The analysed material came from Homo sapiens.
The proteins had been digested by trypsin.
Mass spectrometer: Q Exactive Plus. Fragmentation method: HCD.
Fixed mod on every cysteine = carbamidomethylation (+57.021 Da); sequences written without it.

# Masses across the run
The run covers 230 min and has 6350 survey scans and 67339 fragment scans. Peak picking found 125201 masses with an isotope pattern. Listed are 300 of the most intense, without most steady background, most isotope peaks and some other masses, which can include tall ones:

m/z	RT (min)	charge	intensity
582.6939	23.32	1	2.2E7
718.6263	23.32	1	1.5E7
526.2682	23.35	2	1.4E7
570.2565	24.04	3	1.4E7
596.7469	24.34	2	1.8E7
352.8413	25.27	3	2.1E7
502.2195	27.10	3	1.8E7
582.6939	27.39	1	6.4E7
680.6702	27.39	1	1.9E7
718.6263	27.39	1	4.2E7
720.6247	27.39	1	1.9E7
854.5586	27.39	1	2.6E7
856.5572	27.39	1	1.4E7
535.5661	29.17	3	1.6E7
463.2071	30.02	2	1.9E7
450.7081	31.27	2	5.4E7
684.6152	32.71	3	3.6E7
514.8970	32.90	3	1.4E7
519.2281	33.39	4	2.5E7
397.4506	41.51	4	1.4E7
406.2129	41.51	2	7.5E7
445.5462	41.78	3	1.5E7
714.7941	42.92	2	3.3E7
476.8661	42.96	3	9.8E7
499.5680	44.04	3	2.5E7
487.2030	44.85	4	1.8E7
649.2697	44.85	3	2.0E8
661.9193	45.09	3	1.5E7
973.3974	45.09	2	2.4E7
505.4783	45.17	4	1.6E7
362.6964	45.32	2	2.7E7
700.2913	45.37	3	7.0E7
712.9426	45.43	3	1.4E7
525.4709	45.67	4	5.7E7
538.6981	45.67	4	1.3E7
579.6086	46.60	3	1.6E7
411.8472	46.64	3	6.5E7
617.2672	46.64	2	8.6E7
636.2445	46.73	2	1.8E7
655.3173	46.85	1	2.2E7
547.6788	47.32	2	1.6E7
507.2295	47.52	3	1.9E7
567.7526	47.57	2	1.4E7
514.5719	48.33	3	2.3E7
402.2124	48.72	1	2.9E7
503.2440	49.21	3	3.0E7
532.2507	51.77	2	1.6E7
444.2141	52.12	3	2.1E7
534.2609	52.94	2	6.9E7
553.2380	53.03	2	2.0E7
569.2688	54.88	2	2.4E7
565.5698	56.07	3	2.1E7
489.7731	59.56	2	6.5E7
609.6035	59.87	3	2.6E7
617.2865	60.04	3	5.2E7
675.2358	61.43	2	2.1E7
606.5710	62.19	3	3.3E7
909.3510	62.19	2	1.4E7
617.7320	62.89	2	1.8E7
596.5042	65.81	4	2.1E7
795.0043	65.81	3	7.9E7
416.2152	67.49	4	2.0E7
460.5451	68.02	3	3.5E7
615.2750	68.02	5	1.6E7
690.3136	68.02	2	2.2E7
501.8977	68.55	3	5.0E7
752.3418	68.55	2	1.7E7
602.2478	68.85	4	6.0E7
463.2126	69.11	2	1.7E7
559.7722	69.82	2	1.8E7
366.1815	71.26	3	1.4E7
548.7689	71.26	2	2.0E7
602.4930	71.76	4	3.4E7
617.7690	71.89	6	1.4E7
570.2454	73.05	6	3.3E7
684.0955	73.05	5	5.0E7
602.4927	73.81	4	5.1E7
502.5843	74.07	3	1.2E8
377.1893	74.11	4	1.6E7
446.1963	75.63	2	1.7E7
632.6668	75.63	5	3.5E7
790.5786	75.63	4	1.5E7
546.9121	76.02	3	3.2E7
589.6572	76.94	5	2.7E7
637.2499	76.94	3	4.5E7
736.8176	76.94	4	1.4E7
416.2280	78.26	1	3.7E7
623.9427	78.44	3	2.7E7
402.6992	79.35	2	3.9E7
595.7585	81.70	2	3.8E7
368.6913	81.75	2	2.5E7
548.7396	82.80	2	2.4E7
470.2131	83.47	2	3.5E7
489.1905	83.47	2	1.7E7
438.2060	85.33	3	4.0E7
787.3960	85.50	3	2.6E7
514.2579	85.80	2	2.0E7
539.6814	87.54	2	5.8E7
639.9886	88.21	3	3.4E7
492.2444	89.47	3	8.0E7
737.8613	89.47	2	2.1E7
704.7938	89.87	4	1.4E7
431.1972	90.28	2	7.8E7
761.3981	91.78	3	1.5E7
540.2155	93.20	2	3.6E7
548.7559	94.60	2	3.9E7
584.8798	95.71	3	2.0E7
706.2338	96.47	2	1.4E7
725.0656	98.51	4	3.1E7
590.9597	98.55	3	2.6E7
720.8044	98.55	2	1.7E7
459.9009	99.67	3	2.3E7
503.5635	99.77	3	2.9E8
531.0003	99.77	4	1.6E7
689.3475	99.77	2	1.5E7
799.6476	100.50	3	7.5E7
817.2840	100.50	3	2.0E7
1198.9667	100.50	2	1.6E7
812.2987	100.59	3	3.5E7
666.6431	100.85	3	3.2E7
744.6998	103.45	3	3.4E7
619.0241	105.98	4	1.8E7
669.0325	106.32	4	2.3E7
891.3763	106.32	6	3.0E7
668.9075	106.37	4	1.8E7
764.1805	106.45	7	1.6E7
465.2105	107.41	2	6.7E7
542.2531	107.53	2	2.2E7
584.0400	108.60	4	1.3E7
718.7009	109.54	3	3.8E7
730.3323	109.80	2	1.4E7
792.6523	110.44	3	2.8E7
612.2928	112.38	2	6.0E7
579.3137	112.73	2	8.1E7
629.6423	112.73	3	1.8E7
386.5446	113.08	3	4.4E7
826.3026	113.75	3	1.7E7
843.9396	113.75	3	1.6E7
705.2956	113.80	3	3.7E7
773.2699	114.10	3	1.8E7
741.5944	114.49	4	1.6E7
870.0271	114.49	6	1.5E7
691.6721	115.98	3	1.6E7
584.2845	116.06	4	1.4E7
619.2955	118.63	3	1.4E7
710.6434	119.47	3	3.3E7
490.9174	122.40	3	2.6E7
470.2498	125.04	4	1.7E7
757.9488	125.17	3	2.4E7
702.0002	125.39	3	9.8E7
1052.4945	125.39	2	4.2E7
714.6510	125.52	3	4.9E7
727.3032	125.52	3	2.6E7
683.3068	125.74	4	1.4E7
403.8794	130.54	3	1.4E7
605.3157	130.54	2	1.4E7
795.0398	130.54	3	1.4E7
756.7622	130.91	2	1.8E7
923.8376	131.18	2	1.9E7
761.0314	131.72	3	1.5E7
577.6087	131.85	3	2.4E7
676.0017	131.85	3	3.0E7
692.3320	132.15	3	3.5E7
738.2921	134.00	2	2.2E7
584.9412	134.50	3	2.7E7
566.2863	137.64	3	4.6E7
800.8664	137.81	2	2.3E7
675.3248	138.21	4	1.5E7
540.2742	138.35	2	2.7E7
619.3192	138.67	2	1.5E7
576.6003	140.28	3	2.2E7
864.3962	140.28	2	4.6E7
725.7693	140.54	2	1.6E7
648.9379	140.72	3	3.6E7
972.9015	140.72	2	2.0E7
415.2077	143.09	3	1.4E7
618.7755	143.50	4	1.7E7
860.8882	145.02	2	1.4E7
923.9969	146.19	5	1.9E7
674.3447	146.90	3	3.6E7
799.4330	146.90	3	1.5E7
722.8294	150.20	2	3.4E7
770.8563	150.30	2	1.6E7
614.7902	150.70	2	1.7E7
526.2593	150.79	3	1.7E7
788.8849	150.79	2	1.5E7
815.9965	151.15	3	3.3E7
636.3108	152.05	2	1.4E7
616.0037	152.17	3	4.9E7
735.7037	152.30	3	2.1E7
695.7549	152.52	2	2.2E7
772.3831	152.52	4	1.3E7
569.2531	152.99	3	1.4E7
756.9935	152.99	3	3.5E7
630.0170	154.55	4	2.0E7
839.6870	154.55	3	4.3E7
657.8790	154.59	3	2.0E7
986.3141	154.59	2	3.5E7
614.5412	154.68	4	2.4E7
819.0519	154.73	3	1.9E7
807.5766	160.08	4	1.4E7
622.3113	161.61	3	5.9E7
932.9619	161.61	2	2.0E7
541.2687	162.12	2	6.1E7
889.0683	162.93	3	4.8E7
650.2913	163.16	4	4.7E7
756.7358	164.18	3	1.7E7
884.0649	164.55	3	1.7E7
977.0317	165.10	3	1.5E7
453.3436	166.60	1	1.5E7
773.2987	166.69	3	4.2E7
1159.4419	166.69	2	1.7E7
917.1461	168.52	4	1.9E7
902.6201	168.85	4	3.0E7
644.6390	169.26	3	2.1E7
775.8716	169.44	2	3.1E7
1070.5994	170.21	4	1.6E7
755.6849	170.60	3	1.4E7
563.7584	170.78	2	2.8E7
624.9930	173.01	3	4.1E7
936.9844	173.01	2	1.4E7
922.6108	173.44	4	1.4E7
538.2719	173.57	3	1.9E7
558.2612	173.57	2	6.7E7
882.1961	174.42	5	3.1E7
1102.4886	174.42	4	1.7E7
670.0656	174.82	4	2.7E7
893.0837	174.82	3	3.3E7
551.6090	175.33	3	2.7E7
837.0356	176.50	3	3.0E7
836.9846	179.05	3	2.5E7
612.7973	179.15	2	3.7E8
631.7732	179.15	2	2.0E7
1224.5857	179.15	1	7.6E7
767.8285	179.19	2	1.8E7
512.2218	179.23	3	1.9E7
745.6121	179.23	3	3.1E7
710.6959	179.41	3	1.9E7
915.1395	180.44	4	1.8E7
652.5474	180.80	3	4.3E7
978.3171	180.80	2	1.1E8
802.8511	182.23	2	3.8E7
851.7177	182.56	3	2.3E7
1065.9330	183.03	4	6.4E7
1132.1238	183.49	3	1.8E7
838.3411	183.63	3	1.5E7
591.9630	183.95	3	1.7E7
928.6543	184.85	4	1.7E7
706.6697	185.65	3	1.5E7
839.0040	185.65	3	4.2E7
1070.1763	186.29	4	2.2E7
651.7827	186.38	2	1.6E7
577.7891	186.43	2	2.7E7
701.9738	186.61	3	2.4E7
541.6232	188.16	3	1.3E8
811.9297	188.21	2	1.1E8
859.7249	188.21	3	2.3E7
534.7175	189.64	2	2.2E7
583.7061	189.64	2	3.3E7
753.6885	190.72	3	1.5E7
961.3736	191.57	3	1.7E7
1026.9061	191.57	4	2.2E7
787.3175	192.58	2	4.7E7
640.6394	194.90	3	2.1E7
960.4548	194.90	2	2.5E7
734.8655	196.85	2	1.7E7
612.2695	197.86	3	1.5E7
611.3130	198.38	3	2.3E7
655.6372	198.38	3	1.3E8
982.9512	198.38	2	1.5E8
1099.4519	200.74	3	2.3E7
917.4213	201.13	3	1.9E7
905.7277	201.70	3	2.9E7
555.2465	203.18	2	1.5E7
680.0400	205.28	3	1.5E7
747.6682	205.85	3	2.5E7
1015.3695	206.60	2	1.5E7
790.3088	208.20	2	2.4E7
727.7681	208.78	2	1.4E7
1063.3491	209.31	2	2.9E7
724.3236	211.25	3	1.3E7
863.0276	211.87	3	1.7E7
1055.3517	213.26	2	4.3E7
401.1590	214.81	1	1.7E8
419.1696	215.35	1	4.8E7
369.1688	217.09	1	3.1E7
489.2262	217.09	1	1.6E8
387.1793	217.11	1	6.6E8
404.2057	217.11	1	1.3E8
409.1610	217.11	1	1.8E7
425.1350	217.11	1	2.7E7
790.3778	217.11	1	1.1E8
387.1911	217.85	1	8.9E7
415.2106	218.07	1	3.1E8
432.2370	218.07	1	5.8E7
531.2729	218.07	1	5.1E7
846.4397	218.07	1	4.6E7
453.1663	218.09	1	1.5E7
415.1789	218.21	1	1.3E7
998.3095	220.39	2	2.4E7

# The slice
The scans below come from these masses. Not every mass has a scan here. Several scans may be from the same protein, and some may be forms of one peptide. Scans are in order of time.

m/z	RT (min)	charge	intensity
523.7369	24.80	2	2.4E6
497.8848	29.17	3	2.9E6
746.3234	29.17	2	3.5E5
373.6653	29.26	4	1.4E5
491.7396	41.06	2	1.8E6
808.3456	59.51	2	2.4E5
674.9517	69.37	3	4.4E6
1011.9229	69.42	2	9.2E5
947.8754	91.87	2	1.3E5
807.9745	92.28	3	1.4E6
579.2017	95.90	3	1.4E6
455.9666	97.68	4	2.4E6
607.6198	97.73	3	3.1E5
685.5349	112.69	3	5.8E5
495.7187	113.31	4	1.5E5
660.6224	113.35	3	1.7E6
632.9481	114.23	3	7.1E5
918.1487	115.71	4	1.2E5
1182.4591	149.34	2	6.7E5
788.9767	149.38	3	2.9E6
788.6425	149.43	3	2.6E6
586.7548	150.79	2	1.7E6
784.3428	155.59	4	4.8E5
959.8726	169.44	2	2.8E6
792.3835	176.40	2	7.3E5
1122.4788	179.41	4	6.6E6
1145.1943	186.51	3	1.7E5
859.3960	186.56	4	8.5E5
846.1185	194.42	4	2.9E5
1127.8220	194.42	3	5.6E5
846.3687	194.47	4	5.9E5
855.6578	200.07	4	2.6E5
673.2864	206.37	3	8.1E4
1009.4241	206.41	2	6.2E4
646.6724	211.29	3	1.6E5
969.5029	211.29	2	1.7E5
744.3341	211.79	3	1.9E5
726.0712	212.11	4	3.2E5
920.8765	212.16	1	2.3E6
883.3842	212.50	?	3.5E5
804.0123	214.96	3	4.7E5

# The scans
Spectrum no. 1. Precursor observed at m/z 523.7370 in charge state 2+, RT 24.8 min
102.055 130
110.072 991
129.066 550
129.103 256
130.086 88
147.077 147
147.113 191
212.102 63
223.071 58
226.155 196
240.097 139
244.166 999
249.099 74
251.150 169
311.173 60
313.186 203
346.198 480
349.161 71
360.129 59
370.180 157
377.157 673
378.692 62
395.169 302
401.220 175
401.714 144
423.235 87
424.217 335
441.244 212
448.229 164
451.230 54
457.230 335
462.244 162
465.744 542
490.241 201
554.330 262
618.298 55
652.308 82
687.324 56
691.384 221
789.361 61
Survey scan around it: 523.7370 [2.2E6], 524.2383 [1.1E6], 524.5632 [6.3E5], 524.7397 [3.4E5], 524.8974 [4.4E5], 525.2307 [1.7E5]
Peptide: EQHLQS(+79.97)PK
Est. probability: 0.99
From: Semaphorin-4A (SEMA4A, Q9H3S1)
Peak assignments:
244.17  y2
110.07  H immonium
377.16  b3-H2O
346.20  y6-H3PO4²⁺
395.17  b3
554.33  y5-H3PO4
129.10  y1-H2O
691.38  y6-H3PO4
441.24  y4-H3PO4
313.19  y3-H3PO4
490.24  b4-H2O
226.16  y2-H2O
147.11  y1
251.15  int. HL
240.10  b2-H2O
102.06  a1
130.09  y1-NH3
652.31  y5
789.36  y6
618.30  b5-H2O

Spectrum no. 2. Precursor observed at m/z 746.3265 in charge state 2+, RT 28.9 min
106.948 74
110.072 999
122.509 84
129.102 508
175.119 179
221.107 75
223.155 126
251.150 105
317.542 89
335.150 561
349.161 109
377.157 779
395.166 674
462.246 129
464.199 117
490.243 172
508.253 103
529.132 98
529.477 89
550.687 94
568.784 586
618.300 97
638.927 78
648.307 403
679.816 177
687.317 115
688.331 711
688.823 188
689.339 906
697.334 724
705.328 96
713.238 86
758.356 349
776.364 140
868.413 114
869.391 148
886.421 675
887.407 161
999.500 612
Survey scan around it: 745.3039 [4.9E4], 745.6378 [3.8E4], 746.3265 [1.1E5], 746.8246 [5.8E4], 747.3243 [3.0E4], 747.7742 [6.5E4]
Peptide: EQHLQS(+79.97)PKECR
Est. probability: 0.99
From: Semaphorin-4A (SEMA4A, Q9H3S1)
Peak assignments:
110.07  H immonium
689.34  y5
377.16  b3-H2O
697.33  parent-H3PO4²⁺
886.42  y7-H3PO4
395.17  b3
999.50  y8-H3PO4
568.78  y9-H3PO4²⁺
335.15  y2
758.36  y6-H3PO4
175.12  y1
490.24  b4-H2O
223.16  int. HL-CO
464.20  y3
251.15  int. HL
508.25  b4
618.30  b5-H2O
705.33  b6-H3PO4

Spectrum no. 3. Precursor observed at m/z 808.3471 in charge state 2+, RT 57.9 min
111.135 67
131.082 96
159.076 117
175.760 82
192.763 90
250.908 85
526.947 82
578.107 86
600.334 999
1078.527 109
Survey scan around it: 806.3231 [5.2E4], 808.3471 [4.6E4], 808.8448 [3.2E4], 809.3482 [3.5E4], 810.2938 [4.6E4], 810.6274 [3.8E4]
Peptide: SATDGNTS(+79.97)TTPPTSAK
Est. probability: 0.15
Lower-ranked matches: SATDGNTSTT(+79.97)PPTSAK [0.15]; SATDGNT(+79.97)STTPPTSAK [0.10]; SAT(+79.97)DGNTSTTPPTSAK [0.05]; another sequence or form [0.55]
Positional isomers that this scan does not fully resolve.
From: Isoform 2 of Cullin-4B (CUL4B, Q13620-1) (or a close relative), if the peptide is right
Peak assignments for the leading candidate:
600.33  y6
159.08  b2
131.08  a2

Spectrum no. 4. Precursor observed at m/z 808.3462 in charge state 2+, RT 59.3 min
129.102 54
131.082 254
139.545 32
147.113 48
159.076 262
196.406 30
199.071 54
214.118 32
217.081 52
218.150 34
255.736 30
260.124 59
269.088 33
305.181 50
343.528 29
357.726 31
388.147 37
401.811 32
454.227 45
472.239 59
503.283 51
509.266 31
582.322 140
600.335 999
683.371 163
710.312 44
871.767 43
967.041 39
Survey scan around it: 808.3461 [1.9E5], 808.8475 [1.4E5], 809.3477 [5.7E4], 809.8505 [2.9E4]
Peptide: SATDGNTSTT(+79.97)PPTSAK
Est. probability: 0.75
Lower-ranked matches: SATDGNTS(+79.97)TTPPTSAK [0.10]; SATDGNT(+79.97)STTPPTSAK [0.05]
Positional isomers that this scan does not fully resolve.
From: Isoform 2 of Cullin-4B (CUL4B, Q13620-1) (or a close relative)
Peak assignments for the leading candidate:
600.34  y6
159.08  b2
131.08  a2
683.37  y7-H3PO4
582.32  y6-H2O
260.12  b3
199.07  int. TD-H2O
129.10  y1-H2O
217.08  int. TD
503.28  y5
305.18  y3
147.11  y1
454.23  int. PPTSA
388.15  int. TDGN
218.15  y2

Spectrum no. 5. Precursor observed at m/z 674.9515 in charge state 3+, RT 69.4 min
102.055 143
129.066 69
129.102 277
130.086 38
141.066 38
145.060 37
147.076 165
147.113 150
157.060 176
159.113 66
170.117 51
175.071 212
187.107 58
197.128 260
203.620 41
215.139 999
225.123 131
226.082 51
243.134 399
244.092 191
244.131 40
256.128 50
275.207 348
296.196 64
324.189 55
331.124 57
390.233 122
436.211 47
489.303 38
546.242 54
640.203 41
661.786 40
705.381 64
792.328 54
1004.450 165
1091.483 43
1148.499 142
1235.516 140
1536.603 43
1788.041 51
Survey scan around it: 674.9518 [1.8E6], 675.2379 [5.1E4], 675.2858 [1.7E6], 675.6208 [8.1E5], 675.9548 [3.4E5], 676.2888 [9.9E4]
Peptide: ELVSSSSSGSDS(+79.97)DSEVDKK
Est. probability: 0.60
Lower-ranked matches: ELVSSSSSGS(+79.97)DSDSEVDKK [0.35]
Positional isomers that this scan does not fully resolve.
From: Activated RNA polymerase II transcriptional coactivator p15 (SUB1, P53999)
Peak assignments for the leading candidate:
215.14  a2
243.13  b2
275.21  y2
129.10  y1-H2O
175.07  int. SS
157.06  int. SS-H2O
147.08  int. SS-CO
1004.45  y9-H3PO4
147.11  y1
102.06  a1
1148.50  y11-H3PO4
225.12  b2-H2O
390.23  y3
705.38  y6
187.11  y3-NH3²⁺
324.19  b3-H2O
546.24  y10-H3PO4²⁺
1091.48  y10-H3PO4
244.13  int. DK
661.79  y13-H3PO4²⁺
489.30  y4
130.09  y1-NH3
145.06  int. SG

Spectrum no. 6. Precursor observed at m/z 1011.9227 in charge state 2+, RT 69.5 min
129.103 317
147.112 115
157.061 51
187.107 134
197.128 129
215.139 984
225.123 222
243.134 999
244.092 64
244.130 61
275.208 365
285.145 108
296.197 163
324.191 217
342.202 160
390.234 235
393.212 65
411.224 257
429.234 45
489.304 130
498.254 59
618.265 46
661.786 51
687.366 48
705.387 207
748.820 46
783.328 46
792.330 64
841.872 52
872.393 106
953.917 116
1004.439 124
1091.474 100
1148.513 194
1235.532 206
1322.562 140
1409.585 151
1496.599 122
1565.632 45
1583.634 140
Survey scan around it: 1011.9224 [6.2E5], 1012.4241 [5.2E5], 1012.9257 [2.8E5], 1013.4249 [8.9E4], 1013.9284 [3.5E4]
Peptide: ELVSSSSSGSDS(+79.97)DSEVDKK
Est. probability: 0.55
Lower-ranked matches: ELVSSSSSGS(+79.97)DSDSEVDKK [0.30]; ELVSSSSSGSDSDS(+79.97)EVDKK [0.05]
Positional isomers that this scan does not fully resolve.
From: Activated RNA polymerase II transcriptional coactivator p15 (SUB1, P53999)
Peak assignments for the leading candidate:
243.13  b2
215.14  a2
275.21  y2
129.10  y1-H2O
411.22  b4-H2O
390.23  y3
225.12  b2-H2O
324.19  b3-H2O
1235.53  y12-H3PO4
1148.51  y11-H3PO4
342.20  b3
1322.56  y13-H3PO4
187.11  int. VS
489.30  y4
147.11  y1
1091.47  y10-H3PO4
792.33  y16-H3PO4²⁺
244.13  int. DK
498.25  b5-H2O
841.87  y17-H3PO4²⁺
661.79  y13-H3PO4²⁺
687.37  y6-H2O
748.82  y15-H3PO4²⁺
429.23  b4

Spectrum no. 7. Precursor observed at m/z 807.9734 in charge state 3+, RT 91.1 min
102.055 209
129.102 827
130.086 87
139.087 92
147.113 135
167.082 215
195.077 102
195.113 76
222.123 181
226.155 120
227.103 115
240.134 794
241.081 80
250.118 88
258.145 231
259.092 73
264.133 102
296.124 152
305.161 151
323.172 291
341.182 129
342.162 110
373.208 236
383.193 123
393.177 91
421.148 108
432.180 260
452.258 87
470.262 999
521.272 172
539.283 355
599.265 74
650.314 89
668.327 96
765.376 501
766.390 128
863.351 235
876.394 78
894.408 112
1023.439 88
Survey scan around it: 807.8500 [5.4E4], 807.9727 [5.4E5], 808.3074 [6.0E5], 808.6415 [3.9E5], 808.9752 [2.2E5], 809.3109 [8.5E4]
Peptide: unknown

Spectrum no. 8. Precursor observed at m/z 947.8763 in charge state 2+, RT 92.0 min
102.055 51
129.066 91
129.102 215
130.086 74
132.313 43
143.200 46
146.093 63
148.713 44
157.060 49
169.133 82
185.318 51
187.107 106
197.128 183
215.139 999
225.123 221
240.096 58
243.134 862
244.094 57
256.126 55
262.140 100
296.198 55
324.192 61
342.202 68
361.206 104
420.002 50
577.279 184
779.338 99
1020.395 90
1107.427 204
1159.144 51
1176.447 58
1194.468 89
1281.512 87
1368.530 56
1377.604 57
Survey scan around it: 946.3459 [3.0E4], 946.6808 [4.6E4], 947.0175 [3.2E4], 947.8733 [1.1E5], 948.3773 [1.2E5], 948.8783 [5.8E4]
Peptide: ELVSSSSSGS(+79.97)DSDSEVDK
Est. probability: 0.65
Lower-ranked matches: ELVSSSSS(+79.97)GSDSDSEVDK [0.25]
Positional isomers that this scan does not fully resolve.
From: Activated RNA polymerase II transcriptional coactivator p15 (SUB1, P53999)
Peak assignments for the leading candidate:
215.14  a2
243.13  b2
225.12  b2-H2O
129.10  y1-H2O
1107.43  y11-H3PO4
577.28  y5
187.11  int. VS
361.21  y3
262.14  y2
779.34  y7
1020.40  y10-H3PO4
1194.47  y12-H3PO4
1281.51  y13-H3PO4
130.09  y1-NH3
342.20  b3
324.19  b3-H2O
1368.53  y14-H3PO4
102.06  a1

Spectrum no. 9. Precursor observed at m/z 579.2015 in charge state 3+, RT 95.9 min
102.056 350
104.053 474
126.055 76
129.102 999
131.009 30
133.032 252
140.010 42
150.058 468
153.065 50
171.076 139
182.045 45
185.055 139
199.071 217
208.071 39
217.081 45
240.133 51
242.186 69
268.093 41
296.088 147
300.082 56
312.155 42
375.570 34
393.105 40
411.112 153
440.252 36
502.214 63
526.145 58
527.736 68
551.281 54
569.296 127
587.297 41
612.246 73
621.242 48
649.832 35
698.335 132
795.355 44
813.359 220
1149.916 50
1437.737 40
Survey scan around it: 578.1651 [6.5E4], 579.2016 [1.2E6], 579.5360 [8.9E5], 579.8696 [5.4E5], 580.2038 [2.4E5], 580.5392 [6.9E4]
Peptide: ES(+79.97)LKEEDESDDDNM
Est. probability: 0.55
Lower-ranked matches: ESLKEEDES(+79.97)DDDNM [0.45]
Positional isomers that this scan does not fully resolve.
From: Proteasome subunit alpha type-3 (PSMA3, P25788)
Peak assignments for the leading candidate:
104.05  M immonium
150.06  y1
102.06  a1
813.36  b7-H3PO4
199.07  b2-H3PO4
698.34  b6-H3PO4
569.30  b5-H3PO4
242.19  int. LK
502.21  int. KEED
217.08  int. ES
312.16  b3-H3PO4
440.25  b4-H3PO4

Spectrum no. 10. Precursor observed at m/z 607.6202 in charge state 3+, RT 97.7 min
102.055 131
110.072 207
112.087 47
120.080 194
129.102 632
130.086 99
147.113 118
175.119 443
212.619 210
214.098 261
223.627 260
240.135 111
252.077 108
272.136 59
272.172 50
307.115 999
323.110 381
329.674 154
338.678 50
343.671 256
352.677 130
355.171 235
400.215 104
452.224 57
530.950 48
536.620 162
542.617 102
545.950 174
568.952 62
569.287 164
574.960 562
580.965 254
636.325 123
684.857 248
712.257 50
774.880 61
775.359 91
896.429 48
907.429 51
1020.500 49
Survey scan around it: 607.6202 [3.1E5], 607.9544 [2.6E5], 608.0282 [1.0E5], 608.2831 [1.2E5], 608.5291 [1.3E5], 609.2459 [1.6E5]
Peptide: DRT(+79.97)PPHLLYSDRDR
Est. probability: 0.99
From: Putative RNA-binding protein 15B (RBM15B, Q8NDT2)
Peak assignments:
574.96  parent-H3PO4³⁺
175.12  y1
223.63  y3²⁺
343.67  b6-H3PO4²⁺
684.86  y11²⁺
355.17  b3-H3PO4
110.07  H immonium
636.33  y10²⁺
400.22  b7-H3PO4²⁺
775.36  y12²⁺
774.88  b13-H3PO4²⁺
272.14  b2
452.22  b4-H3PO4
907.43  y7-NH3
1020.50  y8-NH3
112.09  R-NH3 immonium

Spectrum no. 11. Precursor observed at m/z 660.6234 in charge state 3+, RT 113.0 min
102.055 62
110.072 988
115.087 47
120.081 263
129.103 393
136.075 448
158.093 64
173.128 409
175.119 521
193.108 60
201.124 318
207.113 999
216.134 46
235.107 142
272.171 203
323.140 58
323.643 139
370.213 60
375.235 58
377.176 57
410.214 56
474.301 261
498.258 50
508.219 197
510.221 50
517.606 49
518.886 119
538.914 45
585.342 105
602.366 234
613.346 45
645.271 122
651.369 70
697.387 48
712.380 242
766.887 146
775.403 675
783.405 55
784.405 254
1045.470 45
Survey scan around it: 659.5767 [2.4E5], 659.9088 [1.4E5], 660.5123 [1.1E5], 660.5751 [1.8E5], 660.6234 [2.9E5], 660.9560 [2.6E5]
Peptide: SFGS(+79.97)PNRAYT(+79.97)HQVVTR
Est. probability: 0.55
Lower-ranked matches: S(+79.97)FGSPNRAYT(+79.97)HQVVTR [0.30]; another sequence or form [0.15]
Positional isomers that this scan does not fully resolve.
From: Cyclin-dependent kinase 7 (CDK7, P50613)
Peak assignments for the leading candidate:
207.11  a2
110.07  H immonium
175.12  y1
136.08  Y immonium
173.13  int. VT-CO
201.12  int. VT
120.08  F immonium
474.30  y4
712.38  y12-H3PO4²⁺
602.37  y5
235.11  b2
585.34  y5-NH3
158.09  y1-NH3
370.21  y6²⁺
375.24  y3

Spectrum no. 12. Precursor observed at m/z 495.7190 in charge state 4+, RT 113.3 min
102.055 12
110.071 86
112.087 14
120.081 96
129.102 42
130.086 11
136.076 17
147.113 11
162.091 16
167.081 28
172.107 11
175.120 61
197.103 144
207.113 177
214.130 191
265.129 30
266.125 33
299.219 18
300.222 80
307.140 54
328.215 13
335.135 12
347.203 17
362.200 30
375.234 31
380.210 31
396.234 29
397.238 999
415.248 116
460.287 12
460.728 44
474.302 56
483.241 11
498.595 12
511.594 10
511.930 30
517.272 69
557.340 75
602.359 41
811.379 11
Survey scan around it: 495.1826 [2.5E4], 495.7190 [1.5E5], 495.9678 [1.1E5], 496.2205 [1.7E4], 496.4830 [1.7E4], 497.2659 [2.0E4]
Peptide: S(+79.97)FGS(+79.97)PNRAYTHQVVTR
Est. probability: 0.30
Lower-ranked matches: SFGS(+79.97)PNRAYT(+79.97)HQVVTR [0.30]; SFGS(+79.97)PNRAY(+79.97)THQVVTR [0.15]; S(+79.97)FGSPNRAYT(+79.97)HQVVTR [0.10]; another sequence or form [0.15]
Positional isomers that this scan does not fully resolve.
From: Cyclin-dependent kinase 7 (CDK7, P50613)
Peak assignments for the leading candidate:
120.08  F immonium
110.07  H immonium
175.12  y1
474.30  y4
602.36  y5
375.23  y3
136.08  Y immonium
112.09  R-NH3 immonium

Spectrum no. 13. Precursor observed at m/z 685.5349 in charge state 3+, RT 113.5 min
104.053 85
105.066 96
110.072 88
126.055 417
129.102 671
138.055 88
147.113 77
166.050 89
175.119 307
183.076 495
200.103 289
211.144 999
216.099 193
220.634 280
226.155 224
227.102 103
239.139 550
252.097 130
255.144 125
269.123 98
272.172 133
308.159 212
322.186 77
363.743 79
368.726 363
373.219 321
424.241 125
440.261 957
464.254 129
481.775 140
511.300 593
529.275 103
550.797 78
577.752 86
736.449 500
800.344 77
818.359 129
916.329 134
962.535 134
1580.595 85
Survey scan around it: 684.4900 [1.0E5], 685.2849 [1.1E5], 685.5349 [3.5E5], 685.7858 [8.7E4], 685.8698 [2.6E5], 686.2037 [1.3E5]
Peptide: unidentified

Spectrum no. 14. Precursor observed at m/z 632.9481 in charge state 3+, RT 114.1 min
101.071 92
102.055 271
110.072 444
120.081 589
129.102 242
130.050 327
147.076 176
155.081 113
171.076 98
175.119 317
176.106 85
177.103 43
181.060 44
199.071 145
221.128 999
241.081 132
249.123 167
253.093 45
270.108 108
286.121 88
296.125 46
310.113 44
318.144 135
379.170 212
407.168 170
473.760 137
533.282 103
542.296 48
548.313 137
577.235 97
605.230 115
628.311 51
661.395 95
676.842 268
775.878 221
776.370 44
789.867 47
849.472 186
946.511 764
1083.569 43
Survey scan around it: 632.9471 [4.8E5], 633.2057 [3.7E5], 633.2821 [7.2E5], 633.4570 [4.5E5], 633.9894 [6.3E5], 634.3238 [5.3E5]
Peptide: TFS(+79.97)EPGDHPGMLTSGKR
Est. probability: 0.99
From: Uridine-cytidine kinase 1 (UCK1, Q9HA47)
Peak assignments:
221.13  a2
946.51  y9
120.08  F immonium
110.07  H immonium
175.12  y1
102.06  E immonium
676.84  y13²⁺
775.88  y15-H3PO4²⁺
849.47  y8
407.17  int. PGDH
249.12  b2
473.76  y9²⁺
548.31  y5
318.14  b3-H3PO4
155.08  int. PG
270.11  int. PGD
533.28  y10-H2O²⁺
661.40  y6
286.12  int. PGM
628.31  y12²⁺
542.30  y10²⁺
253.09  int. DH
310.11  int. GDH
1083.57  y10

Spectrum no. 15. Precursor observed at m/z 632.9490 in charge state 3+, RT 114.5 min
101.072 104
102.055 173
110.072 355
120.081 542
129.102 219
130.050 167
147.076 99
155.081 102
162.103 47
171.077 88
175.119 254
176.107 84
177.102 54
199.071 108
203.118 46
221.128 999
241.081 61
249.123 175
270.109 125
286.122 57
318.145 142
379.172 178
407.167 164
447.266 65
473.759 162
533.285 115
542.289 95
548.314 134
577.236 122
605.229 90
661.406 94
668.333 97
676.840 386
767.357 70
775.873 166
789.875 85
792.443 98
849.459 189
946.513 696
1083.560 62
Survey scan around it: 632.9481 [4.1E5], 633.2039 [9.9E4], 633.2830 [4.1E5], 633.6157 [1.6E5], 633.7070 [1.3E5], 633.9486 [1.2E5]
The same precursor as scan 14 and at about the same time. The peaks in common include that scan's b2, y1, y5, y8, y9, y9²⁺, y10²⁺ and y13²⁺.
Peptide: TFS(+79.97)EPGDHPGMLTSGKR
Est. probability: 0.99
From: Uridine-cytidine kinase 1 (UCK1, Q9HA47)
Peak assignments:
221.13  a2
946.51  y9
120.08  F immonium
676.84  y13²⁺
110.07  H immonium
175.12  y1
849.46  y8
249.12  b2
102.06  E immonium
775.87  y15-H3PO4²⁺
407.17  int. PGDH
473.76  y9²⁺
318.15  b3-H3PO4
548.31  y5
270.11  int. PGD
533.29  y10-H2O²⁺
155.08  int. PG
792.44  y7
668.33  y13-NH3²⁺
542.29  y10²⁺
447.27  y4
286.12  int. PGM

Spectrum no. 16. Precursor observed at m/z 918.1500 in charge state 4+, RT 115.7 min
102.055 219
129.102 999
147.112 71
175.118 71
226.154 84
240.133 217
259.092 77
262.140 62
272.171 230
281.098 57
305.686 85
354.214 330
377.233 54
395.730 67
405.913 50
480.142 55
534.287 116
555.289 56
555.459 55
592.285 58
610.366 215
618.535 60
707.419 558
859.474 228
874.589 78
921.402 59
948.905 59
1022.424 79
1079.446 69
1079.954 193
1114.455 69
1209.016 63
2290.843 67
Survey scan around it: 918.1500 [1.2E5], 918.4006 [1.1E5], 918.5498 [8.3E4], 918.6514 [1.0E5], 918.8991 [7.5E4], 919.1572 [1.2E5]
Peptide: KLNSSSSSSSNSSNEREDFDSTSSSSST(+79.97)PPLQPR
Est. probability: 0.30
Lower-ranked matches: KLNSSSSSSSNSSNEREDFDSTSSSS(+79.97)STPPLQPR [0.05]; KLNSSSSSSSNSSNEREDFDSTSSSSS(+79.97)TPPLQPR [0.05]; another sequence or form [0.60]
Positional isomers that this scan does not fully resolve.
From: Isoform 2 of Cullin-4B (CUL4B, Q13620-1) (or a close relative), if the peptide is right
Peak assignments for the leading candidate:
707.42  y6
354.21  y6²⁺
272.17  y2
102.06  E immonium
610.37  y5
1079.95  b20²⁺
305.69  y5²⁺
175.12  y1
395.73  y7-H3PO4²⁺
1209.02  y21²⁺
948.91  b18²⁺

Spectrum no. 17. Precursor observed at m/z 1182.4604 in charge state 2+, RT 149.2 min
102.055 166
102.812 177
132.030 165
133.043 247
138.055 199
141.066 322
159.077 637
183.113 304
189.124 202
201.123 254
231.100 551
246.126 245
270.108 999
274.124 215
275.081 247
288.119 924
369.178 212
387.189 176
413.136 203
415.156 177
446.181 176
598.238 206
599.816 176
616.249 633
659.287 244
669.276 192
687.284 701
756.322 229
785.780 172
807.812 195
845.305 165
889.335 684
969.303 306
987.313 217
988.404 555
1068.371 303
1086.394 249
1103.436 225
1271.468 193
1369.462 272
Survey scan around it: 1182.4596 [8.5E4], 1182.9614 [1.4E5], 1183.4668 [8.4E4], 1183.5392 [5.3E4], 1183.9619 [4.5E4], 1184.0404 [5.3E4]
Peptide: ECRTS(+79.97)ASDVDADNNCLGTEVA
Est. probability: 0.55
Lower-ranked matches: ECRT(+79.97)SASDVDADNNCLGTEVA [0.30]; another sequence or form [0.15]
Positional isomers that this scan does not fully resolve.
From: Semaphorin-4A (SEMA4A, Q9H3S1)
Peak assignments for the leading candidate:
270.11  int. GTE-H2O
288.12  int. GTE
687.28  b6-H3PO4
889.34  b8-H3PO4
616.25  b5-H3PO4
988.40  b9-H3PO4
969.30  b8-H2O
1068.37  b9-H2O
1369.46  b12-H2O
1086.39  b9
133.04  C(cam) immonium
1103.44  b10-H3PO4
987.31  b8
189.12  y2
415.16  int. ADNN
387.19  int. GTEV
446.18  b3
102.06  a1

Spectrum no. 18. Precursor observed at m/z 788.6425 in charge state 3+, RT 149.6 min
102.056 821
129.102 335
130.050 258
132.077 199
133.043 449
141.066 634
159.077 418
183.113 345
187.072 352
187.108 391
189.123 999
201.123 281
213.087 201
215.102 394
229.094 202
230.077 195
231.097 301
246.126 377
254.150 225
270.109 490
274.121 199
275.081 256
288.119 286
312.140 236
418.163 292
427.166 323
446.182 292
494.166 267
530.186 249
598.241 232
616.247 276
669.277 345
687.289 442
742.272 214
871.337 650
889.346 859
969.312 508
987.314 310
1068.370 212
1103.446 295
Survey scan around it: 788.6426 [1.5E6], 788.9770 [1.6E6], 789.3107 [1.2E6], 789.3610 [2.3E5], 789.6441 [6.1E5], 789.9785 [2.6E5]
Peptide: ECRTS(+79.97)ASDVDADNNCLGTEVA
Est. probability: 0.60
Lower-ranked matches: ECRT(+79.97)SASDVDADNNCLGTEVA [0.25]; another sequence or form [0.15]
Positional isomers that this scan does not fully resolve.
From: Semaphorin-4A (SEMA4A, Q9H3S1)
Peak assignments for the leading candidate:
189.12  y2
889.35  b8-H3PO4
102.06  a1
969.31  b8-H2O
270.11  int. GTE-H2O
133.04  C(cam) immonium
687.29  b6-H3PO4
987.31  b8
1103.45  b10-H3PO4
446.18  b3
288.12  int. GTE
616.25  b5-H3PO4
494.17  b8²⁺
274.12  b4²⁺

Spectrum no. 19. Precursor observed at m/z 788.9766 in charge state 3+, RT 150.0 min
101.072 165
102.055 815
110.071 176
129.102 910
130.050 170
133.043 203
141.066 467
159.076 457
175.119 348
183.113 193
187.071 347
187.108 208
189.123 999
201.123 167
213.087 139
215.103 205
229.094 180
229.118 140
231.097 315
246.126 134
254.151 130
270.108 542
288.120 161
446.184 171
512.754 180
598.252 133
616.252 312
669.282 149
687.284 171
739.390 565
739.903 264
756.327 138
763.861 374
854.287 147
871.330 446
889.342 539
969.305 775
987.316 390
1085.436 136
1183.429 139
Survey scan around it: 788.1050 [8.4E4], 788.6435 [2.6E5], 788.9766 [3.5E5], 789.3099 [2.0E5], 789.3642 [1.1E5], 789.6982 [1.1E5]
Peptide: ECRTS(+79.97)ASDVDADNNCLGTEVA as its M+1 isotope
Est. probability: 0.45
Lower-ranked matches: ECRT(+79.97)SASDVDADNNCLGTEVA as its M+1 isotope [0.25]; another sequence or form [0.30]
Positional isomers that this scan does not fully resolve.
From: Semaphorin-4A (SEMA4A, Q9H3S1), if the peptide is right
Peak assignments for the leading candidate:
189.12  y2
102.06  a1
969.31  b8-H2O
270.11  int. GTE-H2O
889.34  b8-H3PO4
987.32  b8
616.25  b5-H3PO4
133.04  C(cam) immonium
687.28  b6-H3PO4
446.18  b3
288.12  int. GTE
854.29  b7-H2O
1183.43  b10-H2O

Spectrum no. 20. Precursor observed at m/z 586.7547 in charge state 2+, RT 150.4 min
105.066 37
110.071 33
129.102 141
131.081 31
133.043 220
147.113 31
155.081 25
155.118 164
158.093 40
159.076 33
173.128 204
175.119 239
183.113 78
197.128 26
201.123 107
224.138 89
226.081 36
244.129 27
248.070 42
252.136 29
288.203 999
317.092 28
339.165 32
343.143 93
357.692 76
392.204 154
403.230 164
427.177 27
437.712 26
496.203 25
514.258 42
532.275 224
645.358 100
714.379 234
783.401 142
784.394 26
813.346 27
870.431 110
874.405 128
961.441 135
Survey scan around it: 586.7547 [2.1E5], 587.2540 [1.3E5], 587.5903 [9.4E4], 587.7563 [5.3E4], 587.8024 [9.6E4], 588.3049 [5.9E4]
Peptide: LSCS(+79.97)LEDLR
Est. probability: 0.99
From: Liprin-beta-2 (PPFIBP2, Q8ND30)
Peak assignments:
288.20  y2
175.12  y1
714.38  y6-H3PO4
532.28  y4
133.04  C(cam) immonium
173.13  a2
403.23  y3
961.44  y8-H3PO4
874.41  y7-H3PO4
201.12  b2
645.36  y5
343.14  b3-H2O
183.11  b2-H2O
357.69  y6-H3PO4²⁺
514.26  y4-H2O
248.07  int. SC
158.09  y1-NH3
437.71  y7-H3PO4²⁺

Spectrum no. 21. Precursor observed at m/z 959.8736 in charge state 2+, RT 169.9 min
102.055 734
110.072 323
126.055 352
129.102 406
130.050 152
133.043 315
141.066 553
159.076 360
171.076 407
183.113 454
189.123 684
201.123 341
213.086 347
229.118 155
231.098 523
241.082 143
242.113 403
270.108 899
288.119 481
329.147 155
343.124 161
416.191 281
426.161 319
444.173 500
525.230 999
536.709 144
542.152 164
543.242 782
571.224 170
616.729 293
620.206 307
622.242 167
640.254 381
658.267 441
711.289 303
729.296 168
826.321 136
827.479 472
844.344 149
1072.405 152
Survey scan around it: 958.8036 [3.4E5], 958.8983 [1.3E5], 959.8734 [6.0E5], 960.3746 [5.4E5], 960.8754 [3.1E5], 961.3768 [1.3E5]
Peptide: TS(+79.97)ASDVDADNNCLGTEVA
Est. probability: 0.70
Lower-ranked matches: T(+79.97)SASDVDADNNCLGTEVA [0.20]; TSAS(+79.97)DVDADNNCLGTEVA [0.05]
Positional isomers that this scan does not fully resolve.
From: Semaphorin-4A (SEMA4A, Q9H3S1)
Peak assignments for the leading candidate:
270.11  int. GTE-H2O
543.24  b6-H3PO4
102.06  E immonium
189.12  y2
444.17  b5-H3PO4
288.12  int. GTE
658.27  b7-H3PO4
171.08  b2-H3PO4
242.11  b3-H3PO4
133.04  C(cam) immonium
729.30  b8-H3PO4
542.15  b5
329.15  b4-H3PO4
1072.41  b11-H3PO4
844.34  b9-H3PO4

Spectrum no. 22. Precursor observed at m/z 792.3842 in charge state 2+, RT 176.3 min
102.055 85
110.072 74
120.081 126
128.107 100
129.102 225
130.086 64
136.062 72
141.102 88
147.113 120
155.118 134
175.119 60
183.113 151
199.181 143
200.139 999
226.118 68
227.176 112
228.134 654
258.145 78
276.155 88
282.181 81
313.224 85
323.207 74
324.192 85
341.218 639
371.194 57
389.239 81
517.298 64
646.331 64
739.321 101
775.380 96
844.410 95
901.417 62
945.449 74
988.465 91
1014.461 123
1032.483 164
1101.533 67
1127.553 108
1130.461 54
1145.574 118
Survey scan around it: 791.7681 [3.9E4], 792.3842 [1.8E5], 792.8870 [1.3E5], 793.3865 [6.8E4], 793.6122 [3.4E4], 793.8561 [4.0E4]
Peptide: NLLLSTS(+79.97)EEQIEK
Est. probability: 0.80
Lower-ranked matches: NLLLST(+79.97)SEEQIEK [0.15]
Positional isomers that this scan does not fully resolve.
From: Interferon alpha/beta receptor 1 (IFNAR1, P17181)
Peak assignments for the leading candidate:
200.14  a2
228.13  b2
341.22  b3
129.10  y1-H2O
1032.48  y9-H3PO4
199.18  int. LL-CO
147.11  y1
1145.57  y10-H3PO4
227.18  int. LL
775.38  y6
844.41  y7-H3PO4
276.16  y2
102.06  E immonium
324.19  b3-NH3
313.22  a3
389.24  y3
258.15  y2-H2O
323.21  b3-H2O
945.45  y8-H3PO4
517.30  y4
130.09  y1-NH3
371.19  int. EQI
1130.46  y9

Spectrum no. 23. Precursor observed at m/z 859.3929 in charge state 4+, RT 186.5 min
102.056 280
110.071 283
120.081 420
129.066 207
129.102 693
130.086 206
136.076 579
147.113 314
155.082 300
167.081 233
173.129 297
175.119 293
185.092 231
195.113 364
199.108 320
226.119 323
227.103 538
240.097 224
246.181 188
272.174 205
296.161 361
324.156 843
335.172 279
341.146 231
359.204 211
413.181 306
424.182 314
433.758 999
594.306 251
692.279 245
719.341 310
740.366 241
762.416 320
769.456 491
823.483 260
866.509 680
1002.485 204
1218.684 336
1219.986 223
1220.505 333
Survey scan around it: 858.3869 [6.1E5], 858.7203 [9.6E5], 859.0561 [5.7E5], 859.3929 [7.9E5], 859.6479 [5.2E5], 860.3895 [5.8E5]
Peptide: TSSDSALHTSVM(+15.99)N(+0.98)PS(+79.97)PQDTYPGPTPPSILPSR
Est. probability: 0.20
Lower-ranked matches: TSSDSALHTSVM(+15.99)NPS(+79.97)PQDTYPGPTPPSILPSR as its M+1 isotope [0.05]; TS(+79.97)SDSALHTSVM(+15.99)NPSPQDTYPGPTPPSILPSR as its M+1 isotope [0.05]; TSS(+79.97)DSALHTSVM(+15.99)NPSPQDTYPGPTPPSILPSR as its M+1 isotope [0.05]; another sequence or form [0.65]
From: CREB-regulated transcription coactivator 2 (CRTC2, Q53ET0), if the peptide is right
Peak assignments for the leading candidate:
433.76  y8²⁺
866.51  y8
136.08  Y immonium
769.46  y7
296.16  int. PTP
1218.68  y12
175.12  y1
110.07  H immonium
341.15  int. PQD
359.20  y3

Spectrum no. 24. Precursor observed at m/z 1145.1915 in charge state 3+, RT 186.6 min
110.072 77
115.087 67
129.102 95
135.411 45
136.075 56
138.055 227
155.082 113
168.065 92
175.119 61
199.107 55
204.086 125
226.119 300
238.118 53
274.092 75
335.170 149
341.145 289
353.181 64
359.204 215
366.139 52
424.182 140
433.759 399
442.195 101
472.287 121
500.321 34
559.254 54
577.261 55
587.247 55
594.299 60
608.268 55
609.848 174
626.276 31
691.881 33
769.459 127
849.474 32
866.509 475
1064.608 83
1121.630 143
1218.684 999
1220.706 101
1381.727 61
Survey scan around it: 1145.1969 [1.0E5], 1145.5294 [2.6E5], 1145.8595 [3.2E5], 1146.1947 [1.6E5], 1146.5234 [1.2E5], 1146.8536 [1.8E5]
Peptide: TSSDS(+79.97)ALHTSVM(+15.99)NPSPQDTYPGPTPPSILPSR
Est. probability: 0.20
Lower-ranked matches: TSS(+79.97)DSALHTSVM(+15.99)NPSPQDTYPGPTPPSILPSR [0.15]; TS(+79.97)SDSALHTSVM(+15.99)NPSPQDTYPGPTPPSILPSR [0.15]; T(+79.97)SSDSALHTSVM(+15.99)NPSPQDTYPGPTPPSILPSR [0.15]; another sequence or form [0.35]
Positional isomers that this scan does not fully resolve.
From: CREB-regulated transcription coactivator 2 (CRTC2, Q53ET0), if the peptide is right
Peak assignments for the leading candidate:
1218.68  y12
866.51  y8
433.76  y8²⁺
226.12  int. PQ
341.15  int. PQD
359.20  y3
609.85  y12²⁺
1121.63  y11
769.46  y7
472.29  y4
155.08  int. PG
442.20  int. PQDT
1064.61  y10
110.07  H immonium
353.18  int. PGPT
175.12  y1
136.08  Y immonium
199.11  int. PT
608.27  b12-H3PO4²⁺
626.28  int. PSPQDT

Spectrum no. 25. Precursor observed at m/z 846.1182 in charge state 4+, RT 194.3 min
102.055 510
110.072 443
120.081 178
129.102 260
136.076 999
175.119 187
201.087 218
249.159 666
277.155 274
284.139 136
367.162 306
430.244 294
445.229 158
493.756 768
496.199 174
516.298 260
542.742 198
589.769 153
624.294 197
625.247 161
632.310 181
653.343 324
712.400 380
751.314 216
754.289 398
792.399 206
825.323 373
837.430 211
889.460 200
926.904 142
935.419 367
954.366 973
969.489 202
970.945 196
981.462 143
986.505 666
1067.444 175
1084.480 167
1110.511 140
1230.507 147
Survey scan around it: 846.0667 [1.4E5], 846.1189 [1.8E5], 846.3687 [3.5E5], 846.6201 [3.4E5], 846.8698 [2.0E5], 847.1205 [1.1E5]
Peptide: LYPPGDEEEAELADSSGLYHEGSPSPGS(+79.97)PWK
Est. probability: 0.90
From: NFATC2-interacting protein (NFATC2IP, Q8NCF5)
Peak assignments:
136.08  Y immonium
249.16  a2
102.06  E immonium
110.07  H immonium
935.42  y8
653.34  y6-H3PO4
367.16  y6-H2O²⁺
430.24  y3
277.16  b2
129.10  y1-H2O
201.09  int. EA
751.31  y6
837.43  y8-H3PO4
624.29  y12-H3PO4²⁺
970.95  y19-H3PO4²⁺
625.25  int. PPGDEE
1230.51  b11
981.46  y10-H3PO4
926.90  y17²⁺
1110.51  y11-H3PO4
284.14  int. PW

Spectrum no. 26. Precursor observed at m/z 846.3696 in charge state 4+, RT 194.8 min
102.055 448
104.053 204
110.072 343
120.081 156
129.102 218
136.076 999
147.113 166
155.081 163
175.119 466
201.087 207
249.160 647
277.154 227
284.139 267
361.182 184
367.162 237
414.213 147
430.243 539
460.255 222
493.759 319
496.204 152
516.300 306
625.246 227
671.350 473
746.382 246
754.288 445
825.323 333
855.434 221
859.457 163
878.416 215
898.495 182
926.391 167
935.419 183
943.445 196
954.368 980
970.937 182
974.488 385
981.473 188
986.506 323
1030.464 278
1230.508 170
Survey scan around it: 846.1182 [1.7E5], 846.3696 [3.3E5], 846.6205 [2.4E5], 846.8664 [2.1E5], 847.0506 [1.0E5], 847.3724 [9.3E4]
Peptide: LYPPGDEEEAELADSSGLYHEGS(+79.97)PSPGSPWK as its M+1 isotope
Est. probability: 0.80
Lower-ranked matches: another sequence or form [0.20]
From: NFATC2-interacting protein (NFATC2IP, Q8NCF5), if the peptide is right
Peak assignments:
136.08  Y immonium
249.16  a2
430.24  y3
671.35  y6
102.06  E immonium
110.07  H immonium
367.16  int. PPGD
625.25  int. PPGDEE
277.15  b2
855.43  y8
129.10  y1-H2O
981.47  y10-H3PO4
935.42  y18-H3PO4²⁺
970.94  y19-H3PO4²⁺
1230.51  b11
147.11  y1
496.20  int. PPGDE
414.21  int. LYH

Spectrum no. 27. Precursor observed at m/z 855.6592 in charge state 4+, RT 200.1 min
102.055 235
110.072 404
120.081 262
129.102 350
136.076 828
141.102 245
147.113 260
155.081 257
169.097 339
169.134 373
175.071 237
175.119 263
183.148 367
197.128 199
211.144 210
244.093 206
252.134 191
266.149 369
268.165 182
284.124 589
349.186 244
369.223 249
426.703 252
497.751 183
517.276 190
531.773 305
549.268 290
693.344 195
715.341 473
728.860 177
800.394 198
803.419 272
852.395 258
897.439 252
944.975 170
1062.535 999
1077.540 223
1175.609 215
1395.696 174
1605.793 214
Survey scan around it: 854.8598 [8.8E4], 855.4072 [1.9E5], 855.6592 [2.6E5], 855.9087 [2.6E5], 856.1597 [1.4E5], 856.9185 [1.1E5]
Peptide: SSSSSAAAST(+79.97)PPPGPPAPADPLGYLPLHGGYQYK as its M+1 isotope
Est. probability: 0.35
Lower-ranked matches: SSS(+79.97)SSAAASTPPPGPPAPADPLGYLPLHGGYQYK as its M+1 isotope [0.15]; SSSSSAAAS(+79.97)TPPPGPPAPADPLGYLPLHGGYQYK as its M+1 isotope [0.15]; SSSSS(+79.97)AAASTPPPGPPAPADPLGYLPLHGGYQYK as its M+1 isotope [0.10]; another sequence or form [0.25]
Positional isomers that this scan does not fully resolve.
From: Putative RNA-binding protein 15B (RBM15B, Q8NDT2), if the peptide is right
Peak assignments for the leading candidate:
1062.54  y9
136.08  Y immonium
284.12  int. PAD
715.34  y6
110.07  H immonium
266.15  int. PPA
183.15  int. PL-CO
129.10  y1-H2O
169.10  int. PA
531.77  y9²⁺
549.27  int. PPAPAD
803.42  y14²⁺
147.11  y1
852.40  y7
155.08  int. PG
426.70  y7²⁺
141.10  int. PA-CO
349.19  int. PPPG
175.07  b2
1077.54  y20²⁺
1175.61  y10
211.14  int. PL
244.09  b3-H2O
252.13  int. PPG
517.28  int. PPGPPA
268.17  int. PLG
1395.70  y12
944.98  y17²⁺

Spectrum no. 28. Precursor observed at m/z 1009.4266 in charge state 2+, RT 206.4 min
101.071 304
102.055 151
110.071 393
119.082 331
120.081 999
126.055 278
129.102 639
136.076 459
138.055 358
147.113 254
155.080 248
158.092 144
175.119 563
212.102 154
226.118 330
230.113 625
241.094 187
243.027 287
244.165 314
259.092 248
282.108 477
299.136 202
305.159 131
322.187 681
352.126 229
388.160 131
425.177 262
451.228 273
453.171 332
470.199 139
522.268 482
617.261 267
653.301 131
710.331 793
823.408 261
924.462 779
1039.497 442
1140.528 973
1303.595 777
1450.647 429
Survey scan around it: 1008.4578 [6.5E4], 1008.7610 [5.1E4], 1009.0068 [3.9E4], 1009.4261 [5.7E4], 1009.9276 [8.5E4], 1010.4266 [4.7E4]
Peptide: TQS(+79.97)GNFYTDTLGMAEFR
Est. probability: 0.98
From: Liprin-beta-2 (PPFIBP2, Q8ND30)
Peak assignments:
120.08  F immonium
1140.53  y10
710.33  y6
924.46  y8
1303.60  y11
322.19  y2
230.11  b2
175.12  y1
522.27  y4
136.08  Y immonium
1039.50  y9
1450.65  y12
101.07  Q immonium
451.23  y3
617.26  b6-H3PO4
823.41  y7
299.14  b3-H3PO4
212.10  b2-H2O
102.06  E immonium
158.09  y1-NH3
470.20  b5-H3PO4
653.30  y5
305.16  y2-NH3

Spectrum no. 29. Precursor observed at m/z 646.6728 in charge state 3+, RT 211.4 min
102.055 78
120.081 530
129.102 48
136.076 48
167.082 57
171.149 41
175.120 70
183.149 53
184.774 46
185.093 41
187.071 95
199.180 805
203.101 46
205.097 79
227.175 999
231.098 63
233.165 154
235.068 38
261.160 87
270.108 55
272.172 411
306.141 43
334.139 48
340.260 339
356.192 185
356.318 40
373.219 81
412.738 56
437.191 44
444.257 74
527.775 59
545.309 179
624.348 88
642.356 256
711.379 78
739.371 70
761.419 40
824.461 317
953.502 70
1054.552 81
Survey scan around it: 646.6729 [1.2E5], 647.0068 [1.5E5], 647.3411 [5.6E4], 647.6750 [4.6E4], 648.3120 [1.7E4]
Peptide: ILLLFGETELS(+79.97)PTATPR
Est. probability: 0.99
From: NFATC2-interacting protein (NFATC2IP, Q8NCF5)
Peak assignments:
227.18  b2
199.18  a2
120.08  F immonium
272.17  y2
340.26  b3
824.46  y8-H3PO4
642.36  y6
356.19  y3-NH3
545.31  y5
233.17  int. LF-CO
187.07  int. GE
624.35  y6-H2O
261.16  int. LF
1054.55  y10-H3PO4
373.22  y3
205.10  int. FG
102.06  E immonium
711.38  y7-H3PO4
444.26  y4
953.50  y9-H3PO4
175.12  y1
231.10  int. ET
527.78  y10-H3PO4²⁺
412.74  y8-H3PO4²⁺
334.14  int. FGE
203.10  int. ET-CO

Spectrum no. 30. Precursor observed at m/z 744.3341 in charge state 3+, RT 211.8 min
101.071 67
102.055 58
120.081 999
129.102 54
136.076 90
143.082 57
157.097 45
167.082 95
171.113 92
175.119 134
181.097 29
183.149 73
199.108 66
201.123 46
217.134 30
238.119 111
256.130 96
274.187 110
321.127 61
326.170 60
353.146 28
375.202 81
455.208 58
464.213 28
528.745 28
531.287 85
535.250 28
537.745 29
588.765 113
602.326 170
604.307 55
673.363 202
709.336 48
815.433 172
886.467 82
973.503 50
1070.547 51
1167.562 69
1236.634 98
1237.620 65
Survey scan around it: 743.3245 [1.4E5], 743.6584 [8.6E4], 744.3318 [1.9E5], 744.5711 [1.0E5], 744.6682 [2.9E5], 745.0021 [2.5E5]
Peptide: (+42.01)-MFPTGFSSPS(+79.97)PSAAAAAQEVR
Est. probability: 0.65
Lower-ranked matches: (+42.01)-MFPTGFSS(+79.97)PSPSAAAAAQEVR [0.25]; (+42.01)-MFPTGFS(+79.97)SPSPSAAAAAQEVR [0.05]
Positional isomers that this scan does not fully resolve.
From: Isoform 2 of Cullin-4B (CUL4B, Q13620-1)
Peak assignments for the leading candidate:
120.08  F immonium
673.36  y6
815.43  y8
602.33  y5
175.12  y1
238.12  int. PTG-H2O
274.19  y2
1236.63  y13-H3PO4
256.13  int. PTG
171.11  int. PT-CO
531.29  y4
886.47  y9
101.07  Q immonium
199.11  int. PT
321.13  b2
102.06  E immonium
143.08  int. AA
1070.55  y11
973.50  y10
181.10  int. PT-H2O

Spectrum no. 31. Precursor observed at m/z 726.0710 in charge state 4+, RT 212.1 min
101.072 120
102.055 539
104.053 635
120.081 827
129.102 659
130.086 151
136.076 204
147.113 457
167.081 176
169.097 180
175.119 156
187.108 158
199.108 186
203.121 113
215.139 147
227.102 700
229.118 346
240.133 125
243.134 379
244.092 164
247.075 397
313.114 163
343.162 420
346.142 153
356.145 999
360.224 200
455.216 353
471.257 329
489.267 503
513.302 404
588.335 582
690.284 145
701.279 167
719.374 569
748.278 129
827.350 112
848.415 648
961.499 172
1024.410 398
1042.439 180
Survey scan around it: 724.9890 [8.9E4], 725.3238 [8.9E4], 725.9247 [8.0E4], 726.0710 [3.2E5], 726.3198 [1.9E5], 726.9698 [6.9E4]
Peptide: ESEKQQDS(+79.97)QPEEVMDVLEMVENVK as its M+1 isotope
Est. probability: 0.50
Lower-ranked matches: ES(+79.97)EKQQDSQPEEVMDVLEMVENVK as its M+1 isotope [0.40]
Positional isomers that this scan does not fully resolve.
From: Pinin (PNN, Q9H307)
Peak assignments for the leading candidate:
356.15  int. PEE
129.10  y1-H2O
848.42  y7
104.05  M immonium
588.34  y5
719.37  y6
102.06  a1
489.27  y4
147.11  y1
343.16  int. VEN
455.22  int. PEEV
471.26  y4-H2O
360.22  y3
1042.44  b9-H3PO4
961.50  y8
701.28  int. PEEVMD
346.14  int. VMD
130.09  y1-NH3
748.28  b12²⁺
101.07  Q immonium
827.35  b7-H2O

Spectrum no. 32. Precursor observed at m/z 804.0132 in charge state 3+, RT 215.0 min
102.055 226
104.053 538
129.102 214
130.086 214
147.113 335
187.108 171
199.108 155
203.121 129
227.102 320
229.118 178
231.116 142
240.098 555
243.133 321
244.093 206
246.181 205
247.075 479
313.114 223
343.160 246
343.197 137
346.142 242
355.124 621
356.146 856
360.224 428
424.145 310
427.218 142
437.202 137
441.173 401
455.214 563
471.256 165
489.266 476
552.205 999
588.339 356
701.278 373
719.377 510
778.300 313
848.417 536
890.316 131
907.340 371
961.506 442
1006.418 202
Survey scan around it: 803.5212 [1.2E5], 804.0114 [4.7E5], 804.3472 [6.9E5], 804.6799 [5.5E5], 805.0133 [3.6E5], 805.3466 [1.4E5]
Peptide: (-17.03)-QQDS(+79.97)QPEEVMDVLEMVENVK
Est. probability: 0.99
From: Pinin (PNN, Q9H307)
Peak assignments:
552.21  b5-H3PO4
356.15  int. PEE
355.12  b3
455.21  int. PEEV
240.10  b2
104.05  M immonium
848.42  y7
719.38  y6
247.08  int. MD
489.27  y4
961.51  y8
360.22  y3
701.28  int. PEEVMD
907.34  b8-H3PO4
588.34  y5
147.11  y1
243.13  int. LE
227.10  int. PE
778.30  b7-H3PO4
424.15  b4-H3PO4
343.16  int. VEN
346.14  int. VMD
102.06  E immonium
129.10  y1-H2O
130.09  y1-NH3
244.09  int. QD
246.18  y2
1006.42  b9-H3PO4
229.12  int. EV
471.26  y4-H2O
199.11  int. PE-CO
231.12  int. VM
343.20  y3-NH3
203.12  int. VM-CO

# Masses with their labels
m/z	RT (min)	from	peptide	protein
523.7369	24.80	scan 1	EQHLQS(+79.97)PK	SEMA4A
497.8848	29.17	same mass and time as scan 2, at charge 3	EQHLQS(+79.97)PKECR	SEMA4A
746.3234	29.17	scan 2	EQHLQS(+79.97)PKECR	SEMA4A
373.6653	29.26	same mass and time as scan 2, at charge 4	EQHLQS(+79.97)PKECR	SEMA4A
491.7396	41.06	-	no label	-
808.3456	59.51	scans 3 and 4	SATDGNTSTT(+79.97)PPTSAK (site uncertain)	CUL4B (or a close relative)
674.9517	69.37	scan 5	ELVSSSSSGSDS(+79.97)DSEVDKK (site uncertain)	SUB1
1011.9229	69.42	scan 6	ELVSSSSSGSDS(+79.97)DSEVDKK (site uncertain)	SUB1
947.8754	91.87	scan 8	ELVSSSSSGS(+79.97)DSDSEVDK (site uncertain)	SUB1
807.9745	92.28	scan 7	no label	-
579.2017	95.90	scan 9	ES(+79.97)LKEEDESDDDNM (site uncertain)	PSMA3
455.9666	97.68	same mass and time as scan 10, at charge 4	DRT(+79.97)PPHLLYSDRDR	RBM15B
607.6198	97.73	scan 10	DRT(+79.97)PPHLLYSDRDR	RBM15B
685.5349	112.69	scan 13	no label	-
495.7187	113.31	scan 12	S(+79.97)FGS(+79.97)PNRAYTHQVVTR (site uncertain)	CDK7
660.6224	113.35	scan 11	SFGS(+79.97)PNRAYT(+79.97)HQVVTR (site uncertain)	CDK7
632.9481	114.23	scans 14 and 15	TFS(+79.97)EPGDHPGMLTSGKR	UCK1
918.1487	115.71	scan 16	KLNSSSSSSSNSSNEREDFDSTSSSSST(+79.97)PPLQPR (only a guess)	CUL4B (or a close relative), if the peptide is right
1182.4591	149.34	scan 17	ECRTS(+79.97)ASDVDADNNCLGTEVA (site uncertain)	SEMA4A
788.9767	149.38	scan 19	ECRTS(+79.97)ASDVDADNNCLGTEVA as its M+1 isotope (only a guess)	SEMA4A, if the peptide is right
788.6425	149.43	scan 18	ECRTS(+79.97)ASDVDADNNCLGTEVA (site uncertain)	SEMA4A
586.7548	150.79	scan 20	LSCS(+79.97)LEDLR	PPFIBP2
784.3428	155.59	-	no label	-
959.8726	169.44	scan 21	TS(+79.97)ASDVDADNNCLGTEVA (site uncertain)	SEMA4A
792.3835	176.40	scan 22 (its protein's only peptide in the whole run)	NLLLSTS(+79.97)EEQIEK (site uncertain)	IFNAR1 (rests on one peptide)
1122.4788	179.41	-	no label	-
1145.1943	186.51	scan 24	TSSDS(+79.97)ALHTSVM(+15.99)NPSPQDTYPGPTPPSILPSR (only a guess)	CRTC2, if the peptide is right
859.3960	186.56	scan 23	TSSDSALHTSVM(+15.99)N(+0.98)PS(+79.97)PQDTYPGPTPPSILPSR (only a guess)	CRTC2, if the peptide is right
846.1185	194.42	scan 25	LYPPGDEEEAELADSSGLYHEGSPSPGS(+79.97)PWK	NFATC2IP
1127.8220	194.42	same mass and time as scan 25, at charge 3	LYPPGDEEEAELADSSGLYHEGSPSPGS(+79.97)PWK	NFATC2IP
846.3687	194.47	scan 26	LYPPGDEEEAELADSSGLYHEGS(+79.97)PSPGSPWK as its M+1 isotope (uncertain)	NFATC2IP, if the peptide is right
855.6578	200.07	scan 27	SSSSSAAAST(+79.97)PPPGPPAPADPLGYLPLHGGYQYK as its M+1 isotope (only a guess)	RBM15B, if the peptide is right
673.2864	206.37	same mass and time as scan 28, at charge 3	TQS(+79.97)GNFYTDTLGMAEFR	PPFIBP2
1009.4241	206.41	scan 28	TQS(+79.97)GNFYTDTLGMAEFR	PPFIBP2
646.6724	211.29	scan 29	ILLLFGETELS(+79.97)PTATPR	NFATC2IP
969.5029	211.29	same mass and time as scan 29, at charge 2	ILLLFGETELS(+79.97)PTATPR	NFATC2IP
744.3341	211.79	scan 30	(+42.01)-MFPTGFSSPS(+79.97)PSAAAAAQEVR (site uncertain)	CUL4B
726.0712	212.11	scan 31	ESEKQQDS(+79.97)QPEEVMDVLEMVENVK as its M+1 isotope (site uncertain)	PNN
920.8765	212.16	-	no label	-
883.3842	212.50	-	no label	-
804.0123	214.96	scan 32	(-17.03)-QQDS(+79.97)QPEEVMDVLEMVENVK	PNN

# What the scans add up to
- Scans 1, 2, 17, 18 and 21: 4 peptides of Semaphorin-4A (SEMA4A, Q9H3S1). These scans cover residues 733-761 of its 761 residues. Scan 19 may belong here too.
- Scans 4 and 30: 2 peptides of Isoform 2 of Cullin-4B (CUL4B, Q13620-1). These scans cover residues 1-37 of its 895 residues. 1 of the peptides could also come from a close relative. Scans 3 and 16 may belong here too.
- Scans 5, 6 and 8: 2 peptides of Activated RNA polymerase II transcriptional coactivator p15 (SUB1, P53999). These scans cover residues 6-24 of its 127 residues.
- Scans 20 and 28: 2 peptides of Liprin-beta-2 (PPFIBP2, Q8ND30). These scans cover residues 384-392 and 510-526 of its 876 residues.
- Scans 25 and 29: 2 peptides of NFATC2-interacting protein (NFATC2IP, Q8NCF5). These scans cover residues 146-176 and 304-320 of its 419 residues. Scan 26 may belong here too.
- Scans 31 and 32: 2 peptides of Pinin (PNN, Q9H307). These scans cover residues 374-397 of its 717 residues.